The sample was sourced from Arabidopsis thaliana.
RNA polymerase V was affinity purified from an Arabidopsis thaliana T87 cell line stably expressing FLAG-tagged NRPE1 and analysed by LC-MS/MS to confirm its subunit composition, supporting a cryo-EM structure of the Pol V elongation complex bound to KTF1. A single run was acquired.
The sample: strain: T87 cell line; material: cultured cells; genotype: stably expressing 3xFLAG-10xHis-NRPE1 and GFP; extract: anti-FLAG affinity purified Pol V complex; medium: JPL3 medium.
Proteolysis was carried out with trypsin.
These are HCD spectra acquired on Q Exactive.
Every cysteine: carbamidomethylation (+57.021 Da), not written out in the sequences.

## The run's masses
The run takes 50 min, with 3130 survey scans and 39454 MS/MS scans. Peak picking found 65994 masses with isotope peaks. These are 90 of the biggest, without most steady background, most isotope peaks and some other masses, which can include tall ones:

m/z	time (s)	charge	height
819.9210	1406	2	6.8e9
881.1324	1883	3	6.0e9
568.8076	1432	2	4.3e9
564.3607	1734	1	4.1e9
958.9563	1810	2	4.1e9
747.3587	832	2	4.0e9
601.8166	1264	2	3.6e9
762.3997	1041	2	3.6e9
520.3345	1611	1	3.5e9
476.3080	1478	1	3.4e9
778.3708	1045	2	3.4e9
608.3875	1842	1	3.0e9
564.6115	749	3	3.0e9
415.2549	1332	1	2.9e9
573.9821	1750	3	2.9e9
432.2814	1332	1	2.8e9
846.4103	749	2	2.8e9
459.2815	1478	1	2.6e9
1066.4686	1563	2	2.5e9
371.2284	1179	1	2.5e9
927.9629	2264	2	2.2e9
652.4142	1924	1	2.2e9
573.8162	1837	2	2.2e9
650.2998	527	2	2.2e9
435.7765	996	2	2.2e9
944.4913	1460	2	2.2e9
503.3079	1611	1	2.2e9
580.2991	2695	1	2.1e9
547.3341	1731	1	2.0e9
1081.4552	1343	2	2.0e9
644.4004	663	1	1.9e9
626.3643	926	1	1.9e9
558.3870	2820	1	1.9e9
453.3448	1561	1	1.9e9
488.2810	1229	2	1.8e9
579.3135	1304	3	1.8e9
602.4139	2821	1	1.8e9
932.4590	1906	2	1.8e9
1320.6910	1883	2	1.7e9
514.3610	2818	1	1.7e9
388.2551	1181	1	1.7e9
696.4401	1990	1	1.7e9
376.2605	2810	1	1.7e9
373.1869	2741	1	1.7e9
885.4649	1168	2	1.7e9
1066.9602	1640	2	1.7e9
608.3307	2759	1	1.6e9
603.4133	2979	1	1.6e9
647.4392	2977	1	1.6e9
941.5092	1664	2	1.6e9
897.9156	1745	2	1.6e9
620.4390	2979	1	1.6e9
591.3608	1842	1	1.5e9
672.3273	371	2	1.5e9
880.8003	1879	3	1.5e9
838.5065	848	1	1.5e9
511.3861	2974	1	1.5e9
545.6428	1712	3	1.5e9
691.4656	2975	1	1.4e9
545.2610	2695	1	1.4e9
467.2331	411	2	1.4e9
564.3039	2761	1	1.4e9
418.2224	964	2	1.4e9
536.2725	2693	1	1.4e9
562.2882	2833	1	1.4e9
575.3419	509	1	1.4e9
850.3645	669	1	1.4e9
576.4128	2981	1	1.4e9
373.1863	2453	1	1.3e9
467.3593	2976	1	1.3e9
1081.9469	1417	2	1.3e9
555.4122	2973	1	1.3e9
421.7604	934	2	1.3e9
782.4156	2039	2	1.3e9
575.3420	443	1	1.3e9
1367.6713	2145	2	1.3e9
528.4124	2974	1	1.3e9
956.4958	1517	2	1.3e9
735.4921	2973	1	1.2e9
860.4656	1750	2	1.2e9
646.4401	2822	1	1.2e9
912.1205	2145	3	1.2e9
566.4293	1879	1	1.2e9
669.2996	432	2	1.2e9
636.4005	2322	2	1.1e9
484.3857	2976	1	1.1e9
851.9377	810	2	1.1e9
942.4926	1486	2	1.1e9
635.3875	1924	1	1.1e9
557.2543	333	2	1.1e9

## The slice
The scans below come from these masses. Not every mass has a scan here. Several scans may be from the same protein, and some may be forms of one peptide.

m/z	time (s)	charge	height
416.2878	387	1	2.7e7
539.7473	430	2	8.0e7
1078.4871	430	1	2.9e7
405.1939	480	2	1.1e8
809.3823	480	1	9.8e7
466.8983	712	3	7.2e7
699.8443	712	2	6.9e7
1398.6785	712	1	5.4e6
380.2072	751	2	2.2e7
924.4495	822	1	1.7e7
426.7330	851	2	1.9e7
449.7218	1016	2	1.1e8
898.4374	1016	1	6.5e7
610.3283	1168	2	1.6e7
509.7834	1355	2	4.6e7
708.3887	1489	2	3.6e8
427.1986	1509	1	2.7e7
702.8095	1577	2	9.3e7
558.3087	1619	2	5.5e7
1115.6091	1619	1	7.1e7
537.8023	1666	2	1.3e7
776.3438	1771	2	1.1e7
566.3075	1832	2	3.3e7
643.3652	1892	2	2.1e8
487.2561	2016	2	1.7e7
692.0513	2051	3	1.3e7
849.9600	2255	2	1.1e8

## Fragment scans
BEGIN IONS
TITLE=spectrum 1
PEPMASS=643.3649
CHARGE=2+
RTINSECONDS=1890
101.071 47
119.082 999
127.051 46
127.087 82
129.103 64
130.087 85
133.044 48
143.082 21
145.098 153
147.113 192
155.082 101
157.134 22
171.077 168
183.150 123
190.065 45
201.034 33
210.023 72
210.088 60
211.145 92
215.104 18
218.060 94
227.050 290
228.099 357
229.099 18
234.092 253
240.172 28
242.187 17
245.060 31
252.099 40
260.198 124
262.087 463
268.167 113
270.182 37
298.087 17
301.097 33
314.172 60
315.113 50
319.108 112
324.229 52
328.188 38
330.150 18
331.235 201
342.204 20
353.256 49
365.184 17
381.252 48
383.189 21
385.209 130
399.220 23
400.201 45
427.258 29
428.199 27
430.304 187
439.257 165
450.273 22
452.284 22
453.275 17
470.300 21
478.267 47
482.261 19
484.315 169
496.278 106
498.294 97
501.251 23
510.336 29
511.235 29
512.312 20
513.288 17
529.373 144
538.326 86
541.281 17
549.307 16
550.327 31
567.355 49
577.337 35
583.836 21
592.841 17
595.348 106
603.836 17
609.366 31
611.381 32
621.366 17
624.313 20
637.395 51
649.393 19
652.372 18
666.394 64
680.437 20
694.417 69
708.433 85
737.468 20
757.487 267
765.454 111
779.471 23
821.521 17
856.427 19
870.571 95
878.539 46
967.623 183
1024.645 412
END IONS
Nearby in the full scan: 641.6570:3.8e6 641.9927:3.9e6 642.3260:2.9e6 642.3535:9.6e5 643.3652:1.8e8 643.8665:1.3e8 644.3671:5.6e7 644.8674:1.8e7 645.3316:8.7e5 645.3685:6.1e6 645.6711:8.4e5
Best candidate: TCGPLLDVVAIK
Chance of being right: 0.99
Assigned peaks: y1-H2O+ = 129.103, y1-NH3+ = 130.087, Imm-C(cam) = 133.044, y1+ = 147.113, a2+ = 234.092, y2-H2O+ = 242.187, y2+ = 260.198, b2+ = 262.087, internal GPL = 268.167, internal VVA = 270.182, b3-H2O+ = 301.097, internal DVV = 314.172, internal CGP = 315.113, b3+ = 319.108, internal PLL = 324.229, internal LDV = 328.188, y3+ = 331.235, internal LLD = 342.204, internal GPLL = 381.252, internal DVVA = 385.209, internal LDVV = 427.258, internal CGPL = 428.199, y4+ = 430.304, internal PLLD = 439.257, y9++ = 484.315, b5-H2O+ = 511.235, y5+ = 529.373, internal PLLDV = 538.326, y11-H2O++ = 583.836, y11++ = 592.841, internal PLLDVV = 637.395, y7+ = 757.487, b8+ = 856.427, y8+ = 870.571, y9+ = 967.623, y10+ = 1024.645

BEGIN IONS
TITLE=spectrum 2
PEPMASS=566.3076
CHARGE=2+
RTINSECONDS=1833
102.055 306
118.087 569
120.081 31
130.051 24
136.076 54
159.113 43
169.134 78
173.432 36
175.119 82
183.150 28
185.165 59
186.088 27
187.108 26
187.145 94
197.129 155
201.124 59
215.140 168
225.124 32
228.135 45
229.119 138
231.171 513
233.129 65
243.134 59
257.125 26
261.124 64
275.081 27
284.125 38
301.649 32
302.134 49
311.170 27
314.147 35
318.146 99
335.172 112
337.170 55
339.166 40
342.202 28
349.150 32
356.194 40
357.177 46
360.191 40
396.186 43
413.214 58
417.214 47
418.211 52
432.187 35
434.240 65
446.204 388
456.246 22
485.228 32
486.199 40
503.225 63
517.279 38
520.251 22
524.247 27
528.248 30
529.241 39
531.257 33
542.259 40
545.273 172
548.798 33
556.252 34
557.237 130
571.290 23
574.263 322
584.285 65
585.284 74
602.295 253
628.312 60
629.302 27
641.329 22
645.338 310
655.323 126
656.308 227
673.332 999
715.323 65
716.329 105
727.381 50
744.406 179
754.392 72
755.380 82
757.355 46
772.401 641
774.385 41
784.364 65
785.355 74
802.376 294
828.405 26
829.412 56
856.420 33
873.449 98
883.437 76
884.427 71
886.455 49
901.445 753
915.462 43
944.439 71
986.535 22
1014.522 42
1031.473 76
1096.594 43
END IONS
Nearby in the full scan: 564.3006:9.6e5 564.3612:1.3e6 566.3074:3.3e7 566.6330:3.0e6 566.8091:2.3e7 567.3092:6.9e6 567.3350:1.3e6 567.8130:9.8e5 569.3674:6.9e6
Best candidate: VPYGQGAVELV
Chance of being right: 0.95
Assigned peaks: Imm-E = 102.055, y1+ = 118.087, Imm-Y = 136.076, a2+ = 169.134, internal GQ = 186.088, b2+ = 197.129, internal VE-CO = 201.124, internal EL-CO = 215.140, internal EL-H2O = 225.124, internal GAV = 228.135, internal VE = 229.119, y2+ = 231.171, internal PY-CO = 233.129, internal EL = 243.134, internal QGA = 257.125, internal PY = 261.124, internal GQGA = 314.147, internal PYG = 318.146, y3-H2O+ = 342.202, internal YGQ = 349.150, internal QGAV = 356.194, internal GAVE = 357.177, b3+ = 360.191, b4+ = 417.214, internal PYGQ = 446.204, internal PYGQG = 503.225, a5+ = 517.279, b5-NH3+ = 528.248, b5+ = 545.273, internal PYGQGA = 574.263, b6-H2O+ = 584.285, b6+ = 602.295, a7+ = 645.338, b7-H2O+ = 655.323, b7-NH3+ = 656.308, b7+ = 673.332, a8+ = 744.406, b8-H2O+ = 754.392, b8-NH3+ = 755.380, b8+ = 772.401, a9+ = 873.449, b9-H2O+ = 883.437, b9+ = 901.445, a10+ = 986.535, b10+ = 1014.522

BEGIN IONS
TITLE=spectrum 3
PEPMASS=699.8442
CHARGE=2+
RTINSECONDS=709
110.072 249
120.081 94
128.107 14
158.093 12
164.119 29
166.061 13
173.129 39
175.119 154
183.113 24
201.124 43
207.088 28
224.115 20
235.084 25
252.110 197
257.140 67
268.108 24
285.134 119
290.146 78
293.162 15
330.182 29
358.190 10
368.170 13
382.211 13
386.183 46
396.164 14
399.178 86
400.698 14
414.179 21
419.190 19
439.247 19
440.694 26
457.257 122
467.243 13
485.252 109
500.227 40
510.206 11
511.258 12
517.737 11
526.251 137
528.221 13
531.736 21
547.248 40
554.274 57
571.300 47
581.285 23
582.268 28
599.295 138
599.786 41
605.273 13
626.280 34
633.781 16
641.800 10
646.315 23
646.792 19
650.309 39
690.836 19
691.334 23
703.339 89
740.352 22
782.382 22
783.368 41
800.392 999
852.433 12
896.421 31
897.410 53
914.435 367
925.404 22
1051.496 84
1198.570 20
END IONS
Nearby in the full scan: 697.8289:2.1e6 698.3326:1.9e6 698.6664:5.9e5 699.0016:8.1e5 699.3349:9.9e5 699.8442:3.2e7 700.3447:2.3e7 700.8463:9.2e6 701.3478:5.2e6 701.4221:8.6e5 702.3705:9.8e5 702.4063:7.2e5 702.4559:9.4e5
Best candidate: VTFHNPGVQEDR
Chance of being right: 0.99
Assigned peaks: Imm-H = 110.072, Imm-F = 120.081, y1-NH3+ = 158.093, a2+ = 173.129, y1+ = 175.119, b2-H2O+ = 183.113, b2+ = 201.124, internal HN-CO = 224.115, internal HN = 252.110, internal FH-CO = 257.140, internal FH = 285.134, y2+ = 290.146, b3-H2O+ = 330.182, internal TFH-H2O = 368.170, internal PGVQ = 382.211, internal TFH = 386.183, internal FHN = 399.178, y7++ = 400.698, y3+ = 419.190, a4+ = 457.257, b4-H2O+ = 467.243, b4+ = 485.252, internal TFHN = 500.227, y9-NH3++ = 517.737, y9++ = 526.251, y4+ = 547.248, a5+ = 571.300, b5-H2O+ = 581.285, b5-NH3+ = 582.268, b5+ = 599.295, y10++ = 599.786, internal PGVQED = 626.280, y11-NH3++ = 641.800, y5+ = 646.315, y11++ = 650.309, parent-H2O++ = 690.836, parent-NH3++ = 691.334, y6+ = 703.339, y7-H2O+ = 782.382, y7-NH3+ = 783.368, y7+ = 800.392, b8+ = 852.433, y8-H2O+ = 896.421, y8-NH3+ = 897.410, y8+ = 914.435, y9+ = 1051.496, y10+ = 1198.570

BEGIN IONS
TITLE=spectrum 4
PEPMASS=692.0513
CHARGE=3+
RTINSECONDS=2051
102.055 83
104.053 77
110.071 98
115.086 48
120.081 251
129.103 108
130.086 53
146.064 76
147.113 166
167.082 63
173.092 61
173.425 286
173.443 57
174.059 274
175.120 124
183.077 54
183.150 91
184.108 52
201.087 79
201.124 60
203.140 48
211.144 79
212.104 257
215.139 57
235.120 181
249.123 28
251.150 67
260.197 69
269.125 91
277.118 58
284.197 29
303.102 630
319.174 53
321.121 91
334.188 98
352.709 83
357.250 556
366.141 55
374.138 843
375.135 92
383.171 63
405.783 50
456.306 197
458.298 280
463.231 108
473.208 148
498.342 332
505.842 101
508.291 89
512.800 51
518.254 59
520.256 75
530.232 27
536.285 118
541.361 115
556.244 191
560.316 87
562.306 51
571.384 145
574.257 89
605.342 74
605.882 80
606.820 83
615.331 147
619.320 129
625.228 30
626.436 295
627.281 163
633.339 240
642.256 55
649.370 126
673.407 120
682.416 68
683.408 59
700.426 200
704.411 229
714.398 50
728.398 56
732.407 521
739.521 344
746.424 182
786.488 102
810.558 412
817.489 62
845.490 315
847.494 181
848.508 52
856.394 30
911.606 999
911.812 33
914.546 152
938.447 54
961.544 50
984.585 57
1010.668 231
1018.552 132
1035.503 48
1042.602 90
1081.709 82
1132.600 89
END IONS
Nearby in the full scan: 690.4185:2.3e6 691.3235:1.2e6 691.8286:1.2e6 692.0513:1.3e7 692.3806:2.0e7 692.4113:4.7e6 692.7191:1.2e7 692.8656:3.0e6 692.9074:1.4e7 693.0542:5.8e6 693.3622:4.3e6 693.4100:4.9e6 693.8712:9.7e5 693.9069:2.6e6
Best candidate: VPHLDGILPNGNFEITPLK
Chance of being right: 0.99
Assigned peaks: Imm-E = 102.055, Imm-H = 110.071, Imm-F = 120.081, y1-H2O+ = 129.103, y1-NH3+ = 130.086, y1+ = 147.113, y2+ = 260.197, internal PNG = 269.125, internal GIL = 284.197, b3+ = 334.188, y3+ = 357.250, internal PNGN = 383.171, y4+ = 458.298, internal PHLD = 463.231, internal PHLDG = 520.256, y5+ = 571.384, y11-NH3++ = 606.820, y11++ = 615.331, b6+ = 619.320, internal PHLDGI = 633.339, y6-H2O+ = 682.416, y6+ = 700.426, a7+ = 704.411, b7-H2O+ = 714.398, b7+ = 732.407, a8+ = 817.489, b8+ = 845.490, y7+ = 847.494, y8+ = 961.544, y9+ = 1018.552, y10+ = 1132.600

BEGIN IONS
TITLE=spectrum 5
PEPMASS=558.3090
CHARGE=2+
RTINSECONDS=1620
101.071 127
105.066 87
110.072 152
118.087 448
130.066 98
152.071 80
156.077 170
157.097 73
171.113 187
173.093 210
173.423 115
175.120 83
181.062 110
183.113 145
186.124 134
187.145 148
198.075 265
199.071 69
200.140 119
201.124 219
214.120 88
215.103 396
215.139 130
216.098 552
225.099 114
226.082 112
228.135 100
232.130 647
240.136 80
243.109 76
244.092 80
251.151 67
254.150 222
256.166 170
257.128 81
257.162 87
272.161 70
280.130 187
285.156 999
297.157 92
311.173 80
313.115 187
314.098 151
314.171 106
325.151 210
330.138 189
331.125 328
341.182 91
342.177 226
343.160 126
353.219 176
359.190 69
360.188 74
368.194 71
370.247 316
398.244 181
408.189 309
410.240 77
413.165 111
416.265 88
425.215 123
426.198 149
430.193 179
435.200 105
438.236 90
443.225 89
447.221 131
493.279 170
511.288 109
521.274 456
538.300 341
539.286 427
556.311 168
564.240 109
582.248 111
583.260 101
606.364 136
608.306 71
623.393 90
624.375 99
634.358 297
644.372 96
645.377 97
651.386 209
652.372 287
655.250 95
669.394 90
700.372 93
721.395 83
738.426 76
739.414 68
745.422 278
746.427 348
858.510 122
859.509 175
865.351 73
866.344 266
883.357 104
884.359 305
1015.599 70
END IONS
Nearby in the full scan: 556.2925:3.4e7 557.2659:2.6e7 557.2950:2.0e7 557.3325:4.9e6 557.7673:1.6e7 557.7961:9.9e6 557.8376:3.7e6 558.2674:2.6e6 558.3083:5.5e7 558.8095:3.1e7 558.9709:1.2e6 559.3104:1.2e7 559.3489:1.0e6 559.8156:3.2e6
Best candidate: LGNLGTISQNV
Chance of being right: 0.99
Assigned peaks: Imm-Q = 101.071, y1+ = 118.087, b2+ = 171.113, y2-H2O+ = 214.120, y2-NH3+ = 215.103, y2+ = 232.130, internal LGT-H2O = 254.150, a3+ = 257.162, internal LGT = 272.161, b3+ = 285.156, y3-H2O+ = 342.177, y3-NH3+ = 343.160, internal GTIS = 359.190, y3+ = 360.188, a4+ = 370.247, b4+ = 398.244, y4-NH3+ = 430.193, b5-NH3+ = 438.236, internal ISQN = 443.225, y4+ = 447.221, b6-H2O+ = 538.300, b6-NH3+ = 539.286, b6+ = 556.311, b7-H2O+ = 651.386, b7-NH3+ = 652.372, b7+ = 669.394

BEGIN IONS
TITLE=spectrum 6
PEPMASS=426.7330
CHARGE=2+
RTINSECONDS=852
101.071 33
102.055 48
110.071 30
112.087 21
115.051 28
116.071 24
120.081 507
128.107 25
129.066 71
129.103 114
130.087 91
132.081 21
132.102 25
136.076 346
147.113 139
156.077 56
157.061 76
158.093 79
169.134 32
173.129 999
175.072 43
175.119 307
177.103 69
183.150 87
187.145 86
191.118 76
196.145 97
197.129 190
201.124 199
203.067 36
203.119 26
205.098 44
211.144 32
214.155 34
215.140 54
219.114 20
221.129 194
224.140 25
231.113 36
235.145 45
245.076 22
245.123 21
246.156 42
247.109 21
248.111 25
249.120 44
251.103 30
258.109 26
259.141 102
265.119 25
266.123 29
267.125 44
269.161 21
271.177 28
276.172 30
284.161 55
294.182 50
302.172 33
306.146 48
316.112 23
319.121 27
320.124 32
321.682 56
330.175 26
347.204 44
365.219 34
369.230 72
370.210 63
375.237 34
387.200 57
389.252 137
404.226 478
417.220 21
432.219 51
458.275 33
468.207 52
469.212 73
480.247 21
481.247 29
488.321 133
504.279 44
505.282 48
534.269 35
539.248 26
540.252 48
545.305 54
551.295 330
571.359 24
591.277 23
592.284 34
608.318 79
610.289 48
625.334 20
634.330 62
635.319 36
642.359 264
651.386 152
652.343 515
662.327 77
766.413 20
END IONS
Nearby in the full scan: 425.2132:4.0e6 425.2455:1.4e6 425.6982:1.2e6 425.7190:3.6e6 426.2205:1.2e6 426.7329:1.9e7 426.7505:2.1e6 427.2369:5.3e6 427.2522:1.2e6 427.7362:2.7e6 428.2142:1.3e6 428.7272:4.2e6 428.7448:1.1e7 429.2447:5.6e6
Best candidate: SLTFGATR
Chance of being right: 0.50
Also possible: SITFGATR, 0.50
These differ only by I and L, which have the same mass.
Assigned peaks, taking the likeliest candidate: internal GA-CO = 101.071, Imm-R-NH3 = 112.087, Imm-F = 120.081, internal GA = 129.066, y1-NH3+ = 158.093, a2+ = 173.129, y1+ = 175.119, internal FG-CO = 177.103, internal LT-CO = 187.145, internal LT-H2O = 197.129, b2+ = 201.124, internal FG = 205.098, internal LT = 215.140, y2-NH3+ = 259.141, b3-H2O+ = 284.161, b3+ = 302.172, internal TFG = 306.146, y3-NH3+ = 330.175, y3+ = 347.204, y4-NH3+ = 387.200, y4+ = 404.226, y5-NH3+ = 534.269, y5+ = 551.295, y6-H2O+ = 634.330, y6-NH3+ = 635.319, y6+ = 652.343

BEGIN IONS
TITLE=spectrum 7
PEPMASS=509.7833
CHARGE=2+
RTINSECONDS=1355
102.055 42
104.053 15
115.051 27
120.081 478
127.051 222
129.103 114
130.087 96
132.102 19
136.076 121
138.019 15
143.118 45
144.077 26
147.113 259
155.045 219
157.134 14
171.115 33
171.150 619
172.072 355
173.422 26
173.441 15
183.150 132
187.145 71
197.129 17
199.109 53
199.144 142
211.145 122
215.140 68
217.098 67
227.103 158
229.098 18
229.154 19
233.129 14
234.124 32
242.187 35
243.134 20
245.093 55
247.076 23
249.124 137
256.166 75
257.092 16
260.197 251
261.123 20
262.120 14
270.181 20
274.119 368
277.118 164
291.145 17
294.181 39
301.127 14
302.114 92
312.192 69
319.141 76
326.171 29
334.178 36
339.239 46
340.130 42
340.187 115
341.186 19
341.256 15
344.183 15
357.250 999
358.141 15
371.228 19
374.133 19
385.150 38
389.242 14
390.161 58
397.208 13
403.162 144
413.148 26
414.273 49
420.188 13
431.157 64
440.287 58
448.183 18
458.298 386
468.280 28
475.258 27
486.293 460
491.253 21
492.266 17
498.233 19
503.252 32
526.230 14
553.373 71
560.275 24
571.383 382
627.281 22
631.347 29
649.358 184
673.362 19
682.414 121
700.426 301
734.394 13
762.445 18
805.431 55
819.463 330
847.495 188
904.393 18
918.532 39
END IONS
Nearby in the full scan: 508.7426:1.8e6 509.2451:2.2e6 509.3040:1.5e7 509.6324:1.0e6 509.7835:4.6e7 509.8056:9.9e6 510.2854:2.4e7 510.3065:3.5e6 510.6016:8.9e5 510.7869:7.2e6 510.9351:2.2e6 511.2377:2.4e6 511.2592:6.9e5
Against scan 4, this peptide measures about 1055.58 Da lighter. The peaks in common include that scan's y1+, y2+, y3+, y4+, y5+, y6+ and y7+.
Best candidate: GNFEITPLK
Chance of being right: 0.99
Assigned peaks: Imm-E = 102.055, Imm-F = 120.081, y1-H2O+ = 129.103, y1-NH3+ = 130.087, a2+ = 144.077, y1+ = 147.113, b2-NH3+ = 155.045, internal TP-CO = 171.115, b2+ = 172.072, internal PL-CO = 183.150, internal IT-CO = 187.145, internal IT-H2O = 197.129, internal TP = 199.109, internal PL = 211.145, internal IT = 215.140, internal NF-CO = 234.124, y2-H2O+ = 242.187, internal EI = 243.134, internal FE-CO = 249.124, y2+ = 260.197, internal NF = 262.120, internal FE = 277.118, a3+ = 291.145, internal ITP-H2O = 294.181, b3-H2O+ = 301.127, b3-NH3+ = 302.114, internal ITP = 312.192, b3+ = 319.141, internal EIT-H2O = 326.171, y3-H2O+ = 339.239, internal EIT = 344.183, y3+ = 357.250, a4+ = 420.188, b4-NH3+ = 431.157, y4-H2O+ = 440.287, b4+ = 448.183, y4+ = 458.298, internal FEIT = 491.253, y5-H2O+ = 553.373, y5+ = 571.383, y6-H2O+ = 682.414, y6+ = 700.426, y7+ = 847.495

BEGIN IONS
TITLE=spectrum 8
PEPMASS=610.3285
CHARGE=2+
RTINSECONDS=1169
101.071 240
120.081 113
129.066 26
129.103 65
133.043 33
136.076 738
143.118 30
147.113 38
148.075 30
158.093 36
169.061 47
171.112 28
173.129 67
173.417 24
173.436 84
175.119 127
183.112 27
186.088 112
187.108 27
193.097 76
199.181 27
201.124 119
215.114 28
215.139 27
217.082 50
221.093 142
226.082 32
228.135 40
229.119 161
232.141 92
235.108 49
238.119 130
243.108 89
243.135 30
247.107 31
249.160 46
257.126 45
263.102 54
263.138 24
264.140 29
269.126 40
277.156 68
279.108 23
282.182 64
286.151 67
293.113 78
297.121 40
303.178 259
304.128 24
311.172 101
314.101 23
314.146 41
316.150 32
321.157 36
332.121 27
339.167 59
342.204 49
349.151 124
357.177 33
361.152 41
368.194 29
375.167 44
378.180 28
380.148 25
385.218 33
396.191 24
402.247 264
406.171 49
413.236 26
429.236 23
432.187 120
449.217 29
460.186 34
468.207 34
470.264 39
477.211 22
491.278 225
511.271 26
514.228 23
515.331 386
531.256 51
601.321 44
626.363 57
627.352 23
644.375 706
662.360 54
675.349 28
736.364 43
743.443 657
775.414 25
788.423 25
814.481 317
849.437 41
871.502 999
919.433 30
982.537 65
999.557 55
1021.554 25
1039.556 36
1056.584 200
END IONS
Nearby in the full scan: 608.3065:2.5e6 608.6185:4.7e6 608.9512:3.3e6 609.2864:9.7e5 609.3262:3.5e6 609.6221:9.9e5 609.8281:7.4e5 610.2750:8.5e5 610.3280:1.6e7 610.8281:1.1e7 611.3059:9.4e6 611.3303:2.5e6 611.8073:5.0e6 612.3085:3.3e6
Best candidate: YGQGAVELVAGR
Chance of being right: 0.99
Assigned peaks: Imm-Q = 101.071, internal GA = 129.066, Imm-Y = 136.076, internal AV-CO = 143.118, y1-NH3+ = 158.093, internal AV = 171.112, y1+ = 175.119, internal GQ = 186.088, a2+ = 193.097, internal VE-CO = 201.124, y2-NH3+ = 215.114, internal EL-CO = 215.139, b2+ = 221.093, internal GAV = 228.135, internal VE = 229.119, y2+ = 232.141, internal GQG = 243.108, internal EL = 243.135, internal QGA = 257.126, y3-NH3+ = 286.151, y3+ = 303.178, internal GQGA = 314.146, a3+ = 321.157, b3-NH3+ = 332.121, internal VEL = 342.204, b3+ = 349.151, internal GAVE = 357.177, a4+ = 378.180, y4-NH3+ = 385.218, y4+ = 402.247, b4+ = 406.171, a5+ = 449.217, b5-NH3+ = 460.186, b5+ = 477.211, y10-H2O++ = 491.278, y5+ = 515.331, parent-H2O++ = 601.321, y6-H2O+ = 626.363, y6-NH3+ = 627.352, y6+ = 644.375, y7+ = 743.443, y8+ = 814.481, y9+ = 871.502, y10-NH3+ = 982.537, y10+ = 999.557, y11-NH3+ = 1039.556, y11+ = 1056.584

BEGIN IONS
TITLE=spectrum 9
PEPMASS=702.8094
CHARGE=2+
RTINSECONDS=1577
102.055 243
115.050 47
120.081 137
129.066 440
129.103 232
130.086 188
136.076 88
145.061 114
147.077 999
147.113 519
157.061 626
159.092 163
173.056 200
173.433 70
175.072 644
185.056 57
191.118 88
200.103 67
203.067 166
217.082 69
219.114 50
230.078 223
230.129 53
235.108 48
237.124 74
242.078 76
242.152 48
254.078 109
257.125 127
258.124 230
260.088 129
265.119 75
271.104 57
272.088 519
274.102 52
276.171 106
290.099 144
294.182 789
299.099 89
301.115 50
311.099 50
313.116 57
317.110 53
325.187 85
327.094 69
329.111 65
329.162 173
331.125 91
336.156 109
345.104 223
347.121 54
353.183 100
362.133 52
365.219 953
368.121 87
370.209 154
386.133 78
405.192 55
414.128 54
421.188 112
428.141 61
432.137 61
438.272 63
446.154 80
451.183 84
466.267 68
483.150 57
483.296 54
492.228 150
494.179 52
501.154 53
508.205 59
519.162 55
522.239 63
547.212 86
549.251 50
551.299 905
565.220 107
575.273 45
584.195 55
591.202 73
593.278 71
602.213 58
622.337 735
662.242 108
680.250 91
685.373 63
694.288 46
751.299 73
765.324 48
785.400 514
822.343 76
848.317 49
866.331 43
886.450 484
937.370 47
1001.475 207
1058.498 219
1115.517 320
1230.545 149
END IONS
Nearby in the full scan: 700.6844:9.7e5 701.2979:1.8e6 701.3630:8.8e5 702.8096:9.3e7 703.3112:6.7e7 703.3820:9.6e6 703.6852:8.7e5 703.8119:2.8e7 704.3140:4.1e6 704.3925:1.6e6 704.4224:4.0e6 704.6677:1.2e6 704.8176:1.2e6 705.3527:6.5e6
Best candidate: SSDGGDTYAWAFK
Chance of being right: 0.99
Assigned peaks: internal GG = 115.050, Imm-F = 120.081, y1-H2O+ = 129.103, y1-NH3+ = 130.086, Imm-Y = 136.076, internal DG-CO = 145.061, a2+ = 147.077, y1+ = 147.113, b2-H2O+ = 157.061, Imm-W = 159.092, internal DG = 173.056, b2+ = 175.072, internal SD-H2O = 185.056, internal AF-CO = 191.118, internal SD = 203.067, internal DT = 217.082, internal AF = 219.114, internal DGG = 230.078, internal AW-CO = 230.129, internal YA = 235.108, internal TY-CO = 237.124, internal SDG-H2O = 242.078, internal AW = 258.124, internal SDG = 260.088, internal TY = 265.119, b3-H2O+ = 272.088, internal GDT = 274.102, y2-H2O+ = 276.171, b3+ = 290.099, y2+ = 294.182, internal SDGG = 317.110, b4-H2O+ = 329.111, internal AWA = 329.162, internal GGDT = 331.125, internal TYA = 336.156, internal DGGD = 345.104, b4+ = 347.121, y3+ = 365.219, b5-H2O+ = 386.133, internal WAF = 405.192, internal YAW = 421.188, internal DTYA = 451.183, internal YAWA = 492.228, b6-H2O+ = 501.154, internal TYAW = 522.239, y4+ = 551.299, b7-H2O+ = 602.213, y5+ = 622.337, y6+ = 785.400, y7+ = 886.450, y8+ = 1001.475, y9+ = 1058.498, y10+ = 1115.517, y11+ = 1230.545

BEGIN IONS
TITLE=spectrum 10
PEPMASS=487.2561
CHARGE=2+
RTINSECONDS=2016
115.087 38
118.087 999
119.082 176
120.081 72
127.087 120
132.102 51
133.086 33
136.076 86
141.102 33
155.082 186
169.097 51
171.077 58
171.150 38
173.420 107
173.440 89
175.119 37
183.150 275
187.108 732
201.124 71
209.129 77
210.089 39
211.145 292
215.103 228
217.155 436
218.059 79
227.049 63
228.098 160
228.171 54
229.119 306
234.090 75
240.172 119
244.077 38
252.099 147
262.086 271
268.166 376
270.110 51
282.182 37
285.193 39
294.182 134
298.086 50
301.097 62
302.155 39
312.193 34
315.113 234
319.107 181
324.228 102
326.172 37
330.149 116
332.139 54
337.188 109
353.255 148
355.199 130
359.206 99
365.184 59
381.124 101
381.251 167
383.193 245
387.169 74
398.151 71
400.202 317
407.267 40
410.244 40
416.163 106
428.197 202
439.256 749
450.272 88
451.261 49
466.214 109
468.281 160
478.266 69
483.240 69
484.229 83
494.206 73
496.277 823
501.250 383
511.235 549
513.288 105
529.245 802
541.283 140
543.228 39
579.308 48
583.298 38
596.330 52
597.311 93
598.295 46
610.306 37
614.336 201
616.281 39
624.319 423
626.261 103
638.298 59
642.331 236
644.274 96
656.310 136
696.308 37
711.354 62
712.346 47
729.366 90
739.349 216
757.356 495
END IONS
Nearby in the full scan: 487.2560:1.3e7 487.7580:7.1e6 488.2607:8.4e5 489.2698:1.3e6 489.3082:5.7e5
Against scan 1, the neutral mass is about 312.22 Da lighter. Shared peaks include scan 1's b2+ and b3+. Moved by the same mass: that scan's y4+ to 118.087 (y1+ here), y5+ to 217.155 (y2+ here).
Best candidate: TCGPLLDVV
Chance of being right: 0.99
Assigned peaks: y1+ = 118.087, y2+ = 217.155, a2+ = 234.090, b2-H2O+ = 244.077, b2+ = 262.086, internal GPL = 268.166, b3-H2O+ = 301.097, internal CGP = 315.113, b3+ = 319.107, internal PLL = 324.228, internal GPLL = 381.251, b4-H2O+ = 398.151, b4+ = 416.163, internal CGPL = 428.197, internal PLLD = 439.256, a5+ = 501.250, b5-H2O+ = 511.235, b5+ = 529.245, a6+ = 614.336, b6-H2O+ = 624.319, b6+ = 642.331, a7+ = 729.366, b7-H2O+ = 739.349, b7+ = 757.356

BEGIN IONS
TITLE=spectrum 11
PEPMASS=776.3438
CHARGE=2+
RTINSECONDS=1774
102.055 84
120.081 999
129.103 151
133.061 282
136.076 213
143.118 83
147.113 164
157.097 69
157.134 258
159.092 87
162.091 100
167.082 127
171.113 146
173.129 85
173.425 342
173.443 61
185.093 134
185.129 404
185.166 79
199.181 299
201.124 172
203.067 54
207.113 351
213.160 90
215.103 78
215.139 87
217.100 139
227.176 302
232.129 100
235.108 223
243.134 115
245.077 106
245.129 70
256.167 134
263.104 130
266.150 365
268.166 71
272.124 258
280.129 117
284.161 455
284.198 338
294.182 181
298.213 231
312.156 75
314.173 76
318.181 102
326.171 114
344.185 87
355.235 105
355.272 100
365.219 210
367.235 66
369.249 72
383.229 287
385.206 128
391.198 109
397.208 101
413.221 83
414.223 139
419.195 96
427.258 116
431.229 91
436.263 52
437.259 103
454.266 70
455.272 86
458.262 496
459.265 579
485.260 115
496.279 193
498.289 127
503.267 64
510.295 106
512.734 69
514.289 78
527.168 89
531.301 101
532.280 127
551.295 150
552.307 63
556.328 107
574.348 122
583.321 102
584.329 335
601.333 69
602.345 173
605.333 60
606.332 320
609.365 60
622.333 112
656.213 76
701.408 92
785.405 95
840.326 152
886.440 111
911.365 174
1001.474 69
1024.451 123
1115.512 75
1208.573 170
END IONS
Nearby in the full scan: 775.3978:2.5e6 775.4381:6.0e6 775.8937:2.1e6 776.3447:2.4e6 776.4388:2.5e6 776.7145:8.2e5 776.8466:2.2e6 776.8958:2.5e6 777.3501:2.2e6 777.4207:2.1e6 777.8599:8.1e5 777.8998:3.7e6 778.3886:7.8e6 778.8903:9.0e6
Compared with scan 9, the neutral mass is about 147.07 Da heavier. Shared peaks include scan 9's y2+, y3+, y4+, y5+, y6+, y7+, y8+ and y10+.
Best candidate: FSSDGGDTYAWAFK
Chance of being right: 0.99
Assigned peaks: Imm-F = 120.081, y1-H2O+ = 129.103, Imm-Y = 136.076, y1+ = 147.113, Imm-W = 159.092, a2+ = 207.113, b2-H2O+ = 217.100, b2+ = 235.108, y2+ = 294.182, y3+ = 365.219, y4+ = 551.295, y5+ = 622.333, y6+ = 785.405, y7+ = 886.440, y8+ = 1001.474, y10+ = 1115.512

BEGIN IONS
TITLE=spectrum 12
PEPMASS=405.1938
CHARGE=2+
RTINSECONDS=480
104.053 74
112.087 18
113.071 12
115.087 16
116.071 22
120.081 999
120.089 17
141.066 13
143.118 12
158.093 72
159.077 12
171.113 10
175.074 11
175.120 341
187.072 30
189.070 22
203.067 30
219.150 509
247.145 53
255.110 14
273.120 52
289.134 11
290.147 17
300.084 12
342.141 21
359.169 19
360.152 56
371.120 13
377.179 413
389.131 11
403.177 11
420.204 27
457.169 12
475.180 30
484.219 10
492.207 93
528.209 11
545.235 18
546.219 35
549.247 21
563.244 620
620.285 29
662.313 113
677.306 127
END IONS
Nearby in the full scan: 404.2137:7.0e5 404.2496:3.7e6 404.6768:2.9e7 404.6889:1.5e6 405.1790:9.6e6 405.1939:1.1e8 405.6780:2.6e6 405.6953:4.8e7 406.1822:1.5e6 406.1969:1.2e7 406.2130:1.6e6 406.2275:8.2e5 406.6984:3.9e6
Best candidate: FVADSDR
Chance of being right: 0.99
Assigned peaks: Imm-R-NH3 = 112.087, Imm-F = 120.081, internal VA-CO = 143.118, y1-NH3+ = 158.093, internal AD-CO = 159.077, internal VA = 171.113, internal DS-CO = 175.074, y1+ = 175.120, internal AD = 187.072, internal DS = 203.067, a2+ = 219.150, b2+ = 247.145, y2-NH3+ = 273.120, y2+ = 290.147, y3-H2O+ = 359.169, y3-NH3+ = 360.152, y3+ = 377.179, internal ADSD = 389.131, y4-NH3+ = 475.180, y4+ = 492.207, y5-H2O+ = 545.235, y5-NH3+ = 546.219, y5+ = 563.244, y6+ = 662.313

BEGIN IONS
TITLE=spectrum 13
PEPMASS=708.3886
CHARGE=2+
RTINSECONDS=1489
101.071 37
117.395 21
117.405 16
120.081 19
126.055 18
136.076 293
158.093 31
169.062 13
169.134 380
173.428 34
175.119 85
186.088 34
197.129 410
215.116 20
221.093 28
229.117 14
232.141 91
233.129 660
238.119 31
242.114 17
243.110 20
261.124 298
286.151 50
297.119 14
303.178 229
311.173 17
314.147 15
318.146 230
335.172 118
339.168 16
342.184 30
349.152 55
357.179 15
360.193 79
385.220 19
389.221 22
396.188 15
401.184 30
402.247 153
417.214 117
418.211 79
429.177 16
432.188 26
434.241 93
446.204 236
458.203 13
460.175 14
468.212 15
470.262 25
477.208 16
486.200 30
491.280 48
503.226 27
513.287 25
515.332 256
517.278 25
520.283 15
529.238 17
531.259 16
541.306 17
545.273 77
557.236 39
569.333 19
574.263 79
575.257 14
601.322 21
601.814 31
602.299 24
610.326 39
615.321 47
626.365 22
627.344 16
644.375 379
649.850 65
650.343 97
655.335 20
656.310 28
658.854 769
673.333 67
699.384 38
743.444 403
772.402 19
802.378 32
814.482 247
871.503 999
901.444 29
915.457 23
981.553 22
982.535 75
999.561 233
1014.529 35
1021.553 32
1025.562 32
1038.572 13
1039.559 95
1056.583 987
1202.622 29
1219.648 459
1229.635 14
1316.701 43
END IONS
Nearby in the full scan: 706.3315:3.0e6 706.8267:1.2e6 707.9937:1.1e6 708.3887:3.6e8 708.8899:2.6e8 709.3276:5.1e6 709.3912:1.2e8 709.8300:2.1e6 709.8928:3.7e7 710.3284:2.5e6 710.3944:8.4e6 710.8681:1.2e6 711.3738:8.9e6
Compared with scan 8, this peptide measures about 196.12 Da heavier. Shared peaks include that scan's y4+, y5+, y6+, y7+, y8+, y9+, y10+ and y11+. Moved by the same mass: that scan's b2+ to 417.214 (b4+ here), b3+ to 545.273 (b5+ here), b4+ to 602.299 (b6+ here), b5+ to 673.333 (b7+ here).
Best candidate: VPYGQGAVELVAGR
Chance of being right: 0.99
Assigned peaks: Imm-Q = 101.071, Imm-Y = 136.076, y1-NH3+ = 158.093, a2+ = 169.134, y1+ = 175.119, internal GQ = 186.088, b2+ = 197.129, y2-NH3+ = 215.116, internal YG = 221.093, internal VE = 229.117, y2+ = 232.141, internal PY-CO = 233.129, internal GQG = 243.110, internal PY = 261.124, y3-NH3+ = 286.151, y3+ = 303.178, internal GQGA = 314.147, internal PYG = 318.146, b3-H2O+ = 342.184, internal YGQ = 349.152, internal GAVE = 357.179, b3+ = 360.193, y4-NH3+ = 385.220, a4+ = 389.221, y4+ = 402.247, b4+ = 417.214, internal PYGQ = 446.204, y10-H2O++ = 491.280, internal PYGQG = 503.226, y5+ = 515.332, a5+ = 517.278, y11-NH3++ = 520.283, b5+ = 545.273, internal PYGQGA = 574.263, y12-H2O++ = 601.322, y12-NH3++ = 601.814, b6+ = 602.299, y12++ = 610.326, y6-H2O+ = 626.365, y6-NH3+ = 627.344, y6+ = 644.375, y13-H2O++ = 649.850, y13-NH3++ = 650.343, b7-NH3+ = 656.310, y13++ = 658.854, b7+ = 673.333, parent-H2O++ = 699.384, y7+ = 743.444, b8+ = 772.402, y8+ = 814.482, y9+ = 871.503, b9+ = 901.444, y10-H2O+ = 981.553, y10-NH3+ = 982.535, y10+ = 999.561, b10+ = 1014.529, y11-H2O+ = 1038.572, y11-NH3+ = 1039.559, y11+ = 1056.583, y12-NH3+ = 1202.622, y12+ = 1219.648, y13+ = 1316.701

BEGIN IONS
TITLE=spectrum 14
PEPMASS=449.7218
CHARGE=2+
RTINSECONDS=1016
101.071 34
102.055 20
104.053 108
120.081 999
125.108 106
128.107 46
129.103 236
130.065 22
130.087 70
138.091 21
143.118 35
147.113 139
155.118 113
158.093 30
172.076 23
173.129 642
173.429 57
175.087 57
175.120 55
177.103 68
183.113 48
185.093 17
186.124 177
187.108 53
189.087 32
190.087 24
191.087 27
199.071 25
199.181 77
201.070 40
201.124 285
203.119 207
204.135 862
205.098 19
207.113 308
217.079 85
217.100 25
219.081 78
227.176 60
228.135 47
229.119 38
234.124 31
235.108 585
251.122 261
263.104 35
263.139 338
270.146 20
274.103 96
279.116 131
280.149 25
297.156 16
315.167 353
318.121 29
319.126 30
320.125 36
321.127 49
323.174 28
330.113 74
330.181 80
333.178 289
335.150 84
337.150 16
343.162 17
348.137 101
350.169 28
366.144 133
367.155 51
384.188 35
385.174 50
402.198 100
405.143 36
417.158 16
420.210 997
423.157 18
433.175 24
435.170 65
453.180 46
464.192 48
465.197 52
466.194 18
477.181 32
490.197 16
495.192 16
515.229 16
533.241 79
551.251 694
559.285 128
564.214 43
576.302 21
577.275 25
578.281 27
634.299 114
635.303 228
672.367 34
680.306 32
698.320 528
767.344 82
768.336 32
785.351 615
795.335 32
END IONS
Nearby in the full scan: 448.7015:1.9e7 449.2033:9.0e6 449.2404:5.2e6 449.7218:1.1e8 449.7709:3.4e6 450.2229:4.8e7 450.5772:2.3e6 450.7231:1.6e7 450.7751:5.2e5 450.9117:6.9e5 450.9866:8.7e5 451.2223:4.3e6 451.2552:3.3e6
Best candidate: LSFMSEGK
Chance of being right: 0.99
Assigned peaks: Imm-E = 102.055, Imm-M = 104.053, Imm-F = 120.081, y1-H2O+ = 129.103, y1-NH3+ = 130.087, y1+ = 147.113, a2+ = 173.129, b2-H2O+ = 183.113, y2-H2O+ = 186.124, y2-NH3+ = 187.108, internal MS-CO = 191.087, internal MS-H2O = 201.070, b2+ = 201.124, y2+ = 204.135, internal SF-CO = 207.113, internal SF-H2O = 217.100, internal MS = 219.081, internal SF = 235.108, internal FM-CO = 251.122, internal SEG = 274.103, internal FM = 279.116, y3-H2O+ = 315.167, b3-H2O+ = 330.181, y3+ = 333.178, y4-H2O+ = 402.198, internal MSEG = 405.143, y4+ = 420.210, internal SFMS = 453.180, internal FMSE = 495.192, y5-H2O+ = 533.241, y5+ = 551.251, y6-H2O+ = 680.306, y6+ = 698.320, y7-H2O+ = 767.344, y7+ = 785.351

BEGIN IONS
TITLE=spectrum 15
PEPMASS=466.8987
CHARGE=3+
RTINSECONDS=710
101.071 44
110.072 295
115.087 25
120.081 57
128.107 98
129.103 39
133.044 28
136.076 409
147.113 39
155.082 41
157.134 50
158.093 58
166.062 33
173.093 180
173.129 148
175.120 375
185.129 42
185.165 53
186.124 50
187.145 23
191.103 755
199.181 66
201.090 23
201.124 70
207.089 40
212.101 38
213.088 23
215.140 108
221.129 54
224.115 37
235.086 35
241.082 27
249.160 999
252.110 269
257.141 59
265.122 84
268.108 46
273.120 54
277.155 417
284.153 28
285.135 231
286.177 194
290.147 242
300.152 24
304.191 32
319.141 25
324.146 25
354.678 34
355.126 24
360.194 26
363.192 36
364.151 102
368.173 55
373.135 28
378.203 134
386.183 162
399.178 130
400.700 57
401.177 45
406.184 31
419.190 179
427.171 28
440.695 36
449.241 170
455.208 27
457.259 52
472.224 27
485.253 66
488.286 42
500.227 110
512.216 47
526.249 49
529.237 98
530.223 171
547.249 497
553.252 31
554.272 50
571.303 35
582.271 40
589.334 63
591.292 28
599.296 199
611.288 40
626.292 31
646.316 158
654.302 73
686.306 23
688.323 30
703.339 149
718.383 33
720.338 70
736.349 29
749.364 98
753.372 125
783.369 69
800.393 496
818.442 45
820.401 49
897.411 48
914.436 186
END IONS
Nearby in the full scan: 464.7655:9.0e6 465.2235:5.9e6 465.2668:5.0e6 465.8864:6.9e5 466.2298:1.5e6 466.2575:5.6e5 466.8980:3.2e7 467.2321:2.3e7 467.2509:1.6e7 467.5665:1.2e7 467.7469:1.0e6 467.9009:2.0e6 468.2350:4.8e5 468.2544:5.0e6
Same neutral mass as scan 3, at another charge and at about the same time. Shared peaks include scan 3's y3+, y4+, y5+, y6+, y7+, y7++, y8+ and y9++.
Best candidate: VTFHNPGVQEDR
Chance of being right: 0.99
Assigned peaks: Imm-Q = 101.071, Imm-H = 110.072, Imm-F = 120.081, y1-NH3+ = 158.093, a2+ = 173.129, y1+ = 175.120, b2+ = 201.124, y4-H2O++ = 265.122, y2-NH3+ = 273.120, y2+ = 290.147, b5++ = 300.152, internal QED-H2O = 355.126, internal TFH-H2O = 368.173, internal QED = 373.135, internal TFH = 386.183, internal FHN = 399.178, y7++ = 400.700, y3-H2O+ = 401.177, internal HNPG = 406.184, y3+ = 419.190, a4+ = 457.259, b4+ = 485.253, internal TFHN = 500.227, y9++ = 526.249, y4-H2O+ = 529.237, y4-NH3+ = 530.223, y4+ = 547.249, a5+ = 571.303, b5-NH3+ = 582.271, b5+ = 599.296, y5+ = 646.316, y6-NH3+ = 686.306, y6+ = 703.339, b7-NH3+ = 736.349, b7+ = 753.372, y7-NH3+ = 783.369, y7+ = 800.393, y8-NH3+ = 897.411, y8+ = 914.436

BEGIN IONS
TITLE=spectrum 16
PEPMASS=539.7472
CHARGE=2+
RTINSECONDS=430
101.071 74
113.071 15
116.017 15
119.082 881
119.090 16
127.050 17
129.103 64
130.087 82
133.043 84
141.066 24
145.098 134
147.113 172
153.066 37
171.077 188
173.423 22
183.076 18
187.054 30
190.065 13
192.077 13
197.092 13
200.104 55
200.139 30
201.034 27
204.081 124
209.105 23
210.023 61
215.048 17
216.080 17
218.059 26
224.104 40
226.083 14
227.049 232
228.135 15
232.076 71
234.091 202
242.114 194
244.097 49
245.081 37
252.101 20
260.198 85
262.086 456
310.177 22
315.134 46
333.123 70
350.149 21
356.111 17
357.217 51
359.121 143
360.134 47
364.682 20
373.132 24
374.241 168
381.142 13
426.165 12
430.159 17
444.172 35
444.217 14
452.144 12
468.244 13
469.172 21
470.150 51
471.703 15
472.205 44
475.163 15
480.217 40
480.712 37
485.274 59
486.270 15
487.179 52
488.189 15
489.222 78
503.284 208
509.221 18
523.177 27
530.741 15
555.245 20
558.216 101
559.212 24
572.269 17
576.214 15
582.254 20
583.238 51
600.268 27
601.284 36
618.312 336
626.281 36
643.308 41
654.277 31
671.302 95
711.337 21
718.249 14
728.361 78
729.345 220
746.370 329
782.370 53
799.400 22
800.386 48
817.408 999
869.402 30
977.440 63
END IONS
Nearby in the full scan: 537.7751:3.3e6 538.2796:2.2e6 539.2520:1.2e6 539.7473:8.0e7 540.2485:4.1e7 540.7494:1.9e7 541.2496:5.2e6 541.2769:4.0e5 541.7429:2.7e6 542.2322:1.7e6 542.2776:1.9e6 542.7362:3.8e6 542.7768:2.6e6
Best candidate: TCAQDENIK
Chance of being right: 0.99
Assigned peaks: Imm-Q = 101.071, y1-H2O+ = 129.103, y1-NH3+ = 130.087, Imm-C(cam) = 133.043, y1+ = 147.113, internal AQ = 200.104, internal NI-CO = 200.139, internal CA-CO = 204.081, internal NI = 228.135, internal CA = 232.076, a2+ = 234.091, y2+ = 260.198, b2+ = 262.086, b3+ = 333.123, y3-NH3+ = 357.217, internal DEN = 359.121, internal CAQ = 360.134, y6-H2O++ = 364.682, y3+ = 374.241, internal AQDE = 444.172, internal DENI = 472.205, internal CAQD = 475.163, y8-H2O++ = 480.217, y8-NH3++ = 480.712, y4-H2O+ = 485.274, internal QDEN = 487.179, y8++ = 489.222, y4+ = 503.284, parent-H2O++ = 530.741, b5+ = 576.214, y5-NH3+ = 601.284, y5+ = 618.312, y6-H2O+ = 728.361, y6-NH3+ = 729.345, y6+ = 746.370, y7-H2O+ = 799.400, y7-NH3+ = 800.386, y7+ = 817.408, y8+ = 977.440

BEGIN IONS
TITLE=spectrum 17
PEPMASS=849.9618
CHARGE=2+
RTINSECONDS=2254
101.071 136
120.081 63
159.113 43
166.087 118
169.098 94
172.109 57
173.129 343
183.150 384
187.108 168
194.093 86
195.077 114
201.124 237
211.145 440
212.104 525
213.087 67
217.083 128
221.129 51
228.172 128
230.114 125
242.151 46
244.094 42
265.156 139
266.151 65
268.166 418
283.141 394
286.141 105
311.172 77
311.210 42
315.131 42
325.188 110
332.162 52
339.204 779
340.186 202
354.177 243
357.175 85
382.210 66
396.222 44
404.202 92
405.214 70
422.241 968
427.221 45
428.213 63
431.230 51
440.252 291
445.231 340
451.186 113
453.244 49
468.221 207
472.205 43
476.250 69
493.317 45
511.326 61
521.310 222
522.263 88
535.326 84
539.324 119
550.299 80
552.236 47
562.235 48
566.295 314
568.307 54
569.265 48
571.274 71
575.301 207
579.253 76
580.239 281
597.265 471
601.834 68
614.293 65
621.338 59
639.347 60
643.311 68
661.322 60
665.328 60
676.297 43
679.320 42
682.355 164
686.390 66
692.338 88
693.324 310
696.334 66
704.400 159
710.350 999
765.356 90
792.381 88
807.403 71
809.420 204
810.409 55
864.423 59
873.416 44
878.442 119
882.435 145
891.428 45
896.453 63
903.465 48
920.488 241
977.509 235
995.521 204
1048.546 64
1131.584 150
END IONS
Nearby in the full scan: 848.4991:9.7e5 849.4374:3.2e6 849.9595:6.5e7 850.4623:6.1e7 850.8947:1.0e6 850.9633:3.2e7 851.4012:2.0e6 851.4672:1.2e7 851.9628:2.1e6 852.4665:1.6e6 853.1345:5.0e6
Best candidate: VSVPGQANELPLQTVF
Chance of being right: 0.50
Also possible: VSVPGQANELPIQTVF, 0.50
These differ only by I and L, which have the same mass.
Assigned peaks, taking the likeliest candidate: Imm-Q = 101.071, Imm-F = 120.081, a2+ = 159.113, y1+ = 166.087, b2-H2O+ = 169.098, b2+ = 187.108, y2+ = 265.156, b3-H2O+ = 268.166, internal PGQ = 283.141, internal ANE = 315.131, internal PLQ = 339.204, internal ELP = 340.186, internal PGQA = 354.177, internal NEL = 357.175, internal VPGQ = 382.210, b5-H2O+ = 422.241, internal ANEL = 428.213, b5+ = 440.252, internal PGQAN = 468.221, y4-H2O+ = 476.250, internal PLQTV = 539.324, b6-H2O+ = 550.299, b6+ = 568.307, internal PGQANE = 597.265, b7-H2O+ = 621.338, b7+ = 639.347, y6-H2O+ = 686.390, y6+ = 704.400, b9-H2O+ = 864.423, b9+ = 882.435, b10-H2O+ = 977.509, b10+ = 995.521

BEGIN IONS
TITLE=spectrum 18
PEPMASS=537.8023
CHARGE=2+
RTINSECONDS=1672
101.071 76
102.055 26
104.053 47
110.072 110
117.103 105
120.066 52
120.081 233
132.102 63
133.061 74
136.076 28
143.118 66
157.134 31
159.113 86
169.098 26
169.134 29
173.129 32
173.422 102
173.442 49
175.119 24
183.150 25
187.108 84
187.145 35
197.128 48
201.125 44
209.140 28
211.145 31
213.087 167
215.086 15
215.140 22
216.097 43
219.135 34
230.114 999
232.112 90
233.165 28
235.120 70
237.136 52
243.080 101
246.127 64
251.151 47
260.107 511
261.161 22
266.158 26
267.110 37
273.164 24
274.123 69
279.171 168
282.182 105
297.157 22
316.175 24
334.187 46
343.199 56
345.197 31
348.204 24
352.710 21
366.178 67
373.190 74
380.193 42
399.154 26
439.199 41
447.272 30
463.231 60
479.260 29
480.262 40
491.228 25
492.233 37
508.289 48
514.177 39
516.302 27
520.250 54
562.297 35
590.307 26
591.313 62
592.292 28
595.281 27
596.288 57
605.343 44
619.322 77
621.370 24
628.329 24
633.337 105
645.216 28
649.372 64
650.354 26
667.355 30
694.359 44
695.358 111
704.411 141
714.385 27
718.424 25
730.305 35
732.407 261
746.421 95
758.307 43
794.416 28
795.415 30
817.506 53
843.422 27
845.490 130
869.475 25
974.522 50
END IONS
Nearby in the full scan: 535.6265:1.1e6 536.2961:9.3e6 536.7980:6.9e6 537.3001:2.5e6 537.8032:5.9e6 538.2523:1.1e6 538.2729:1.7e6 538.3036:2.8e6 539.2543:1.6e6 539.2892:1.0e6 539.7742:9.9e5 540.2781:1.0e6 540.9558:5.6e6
Relative to scan 4, the neutral mass is about 999.54 Da lighter. Shared peaks include scan 4's b3+, b6+, b7+ and b8+. Moved by the same mass: that scan's y10+ to 133.061 (y1+ here).
Best candidate: VPHLDGILPN
Chance of being right: 0.99
Assigned peaks: Imm-H = 110.072, y1+ = 133.061, a2+ = 169.134, b2+ = 197.128, y2-NH3+ = 213.087, y2+ = 230.114, b3-H2O+ = 316.175, b3+ = 334.187, y3+ = 343.199, internal PHL = 348.204, internal HLD = 366.178, b4+ = 447.272, internal PHLD = 463.231, y9-H2O++ = 479.260, internal PHLDG = 520.250, b5+ = 562.297, b6+ = 619.322, y6+ = 628.329, internal PHLDGI = 633.337, a7+ = 704.411, b7+ = 732.407, b8+ = 845.490

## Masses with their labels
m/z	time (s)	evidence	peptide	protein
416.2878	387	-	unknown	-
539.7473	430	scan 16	TCAQDENIK	TEB
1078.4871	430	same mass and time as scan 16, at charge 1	TCAQDENIK	TEB
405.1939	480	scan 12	FVADSDR	TEB
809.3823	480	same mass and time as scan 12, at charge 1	FVADSDR	TEB
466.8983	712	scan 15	VTFHNPGVQEDR	TEB
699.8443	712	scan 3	VTFHNPGVQEDR	TEB
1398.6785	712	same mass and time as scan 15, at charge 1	VTFHNPGVQEDR	TEB
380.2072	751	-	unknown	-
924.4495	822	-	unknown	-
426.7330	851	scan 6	SLTFGATR (I or L uncertain)	TEB
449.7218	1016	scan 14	LSFMSEGK	TEB
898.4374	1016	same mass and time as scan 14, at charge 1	LSFMSEGK	TEB
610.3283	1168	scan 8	YGQGAVELVAGR	TEB
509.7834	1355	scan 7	GNFEITPLK	TEB
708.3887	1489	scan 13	VPYGQGAVELVAGR	TEB
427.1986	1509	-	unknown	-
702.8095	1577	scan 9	SSDGGDTYAWAFK	TEB
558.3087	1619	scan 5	LGNLGTISQNV	TEB
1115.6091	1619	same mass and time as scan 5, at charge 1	LGNLGTISQNV	TEB
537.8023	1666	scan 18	VPHLDGILPN	TEB
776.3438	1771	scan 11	FSSDGGDTYAWAFK	TEB
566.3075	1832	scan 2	VPYGQGAVELV	TEB
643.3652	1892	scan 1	TCGPLLDVVAIK	TEB
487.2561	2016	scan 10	TCGPLLDVV	TEB
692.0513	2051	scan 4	VPHLDGILPNGNFEITPLK	TEB
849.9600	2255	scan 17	VSVPGQANELPLQTVF (I or L uncertain)	TEB

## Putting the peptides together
- Scans 1, 2, 3, 4, 5, 6, 7, 8, 9, 10, 11, 12, 13, 14, 15, 16, 17 and 18: 17 peptides of Protein TEEBE (TEB, O22940). These scans cover residues 27-45, 93-103, 112-157, 165-188, 254-267, 313-320 and 330-336 of its 370 residues.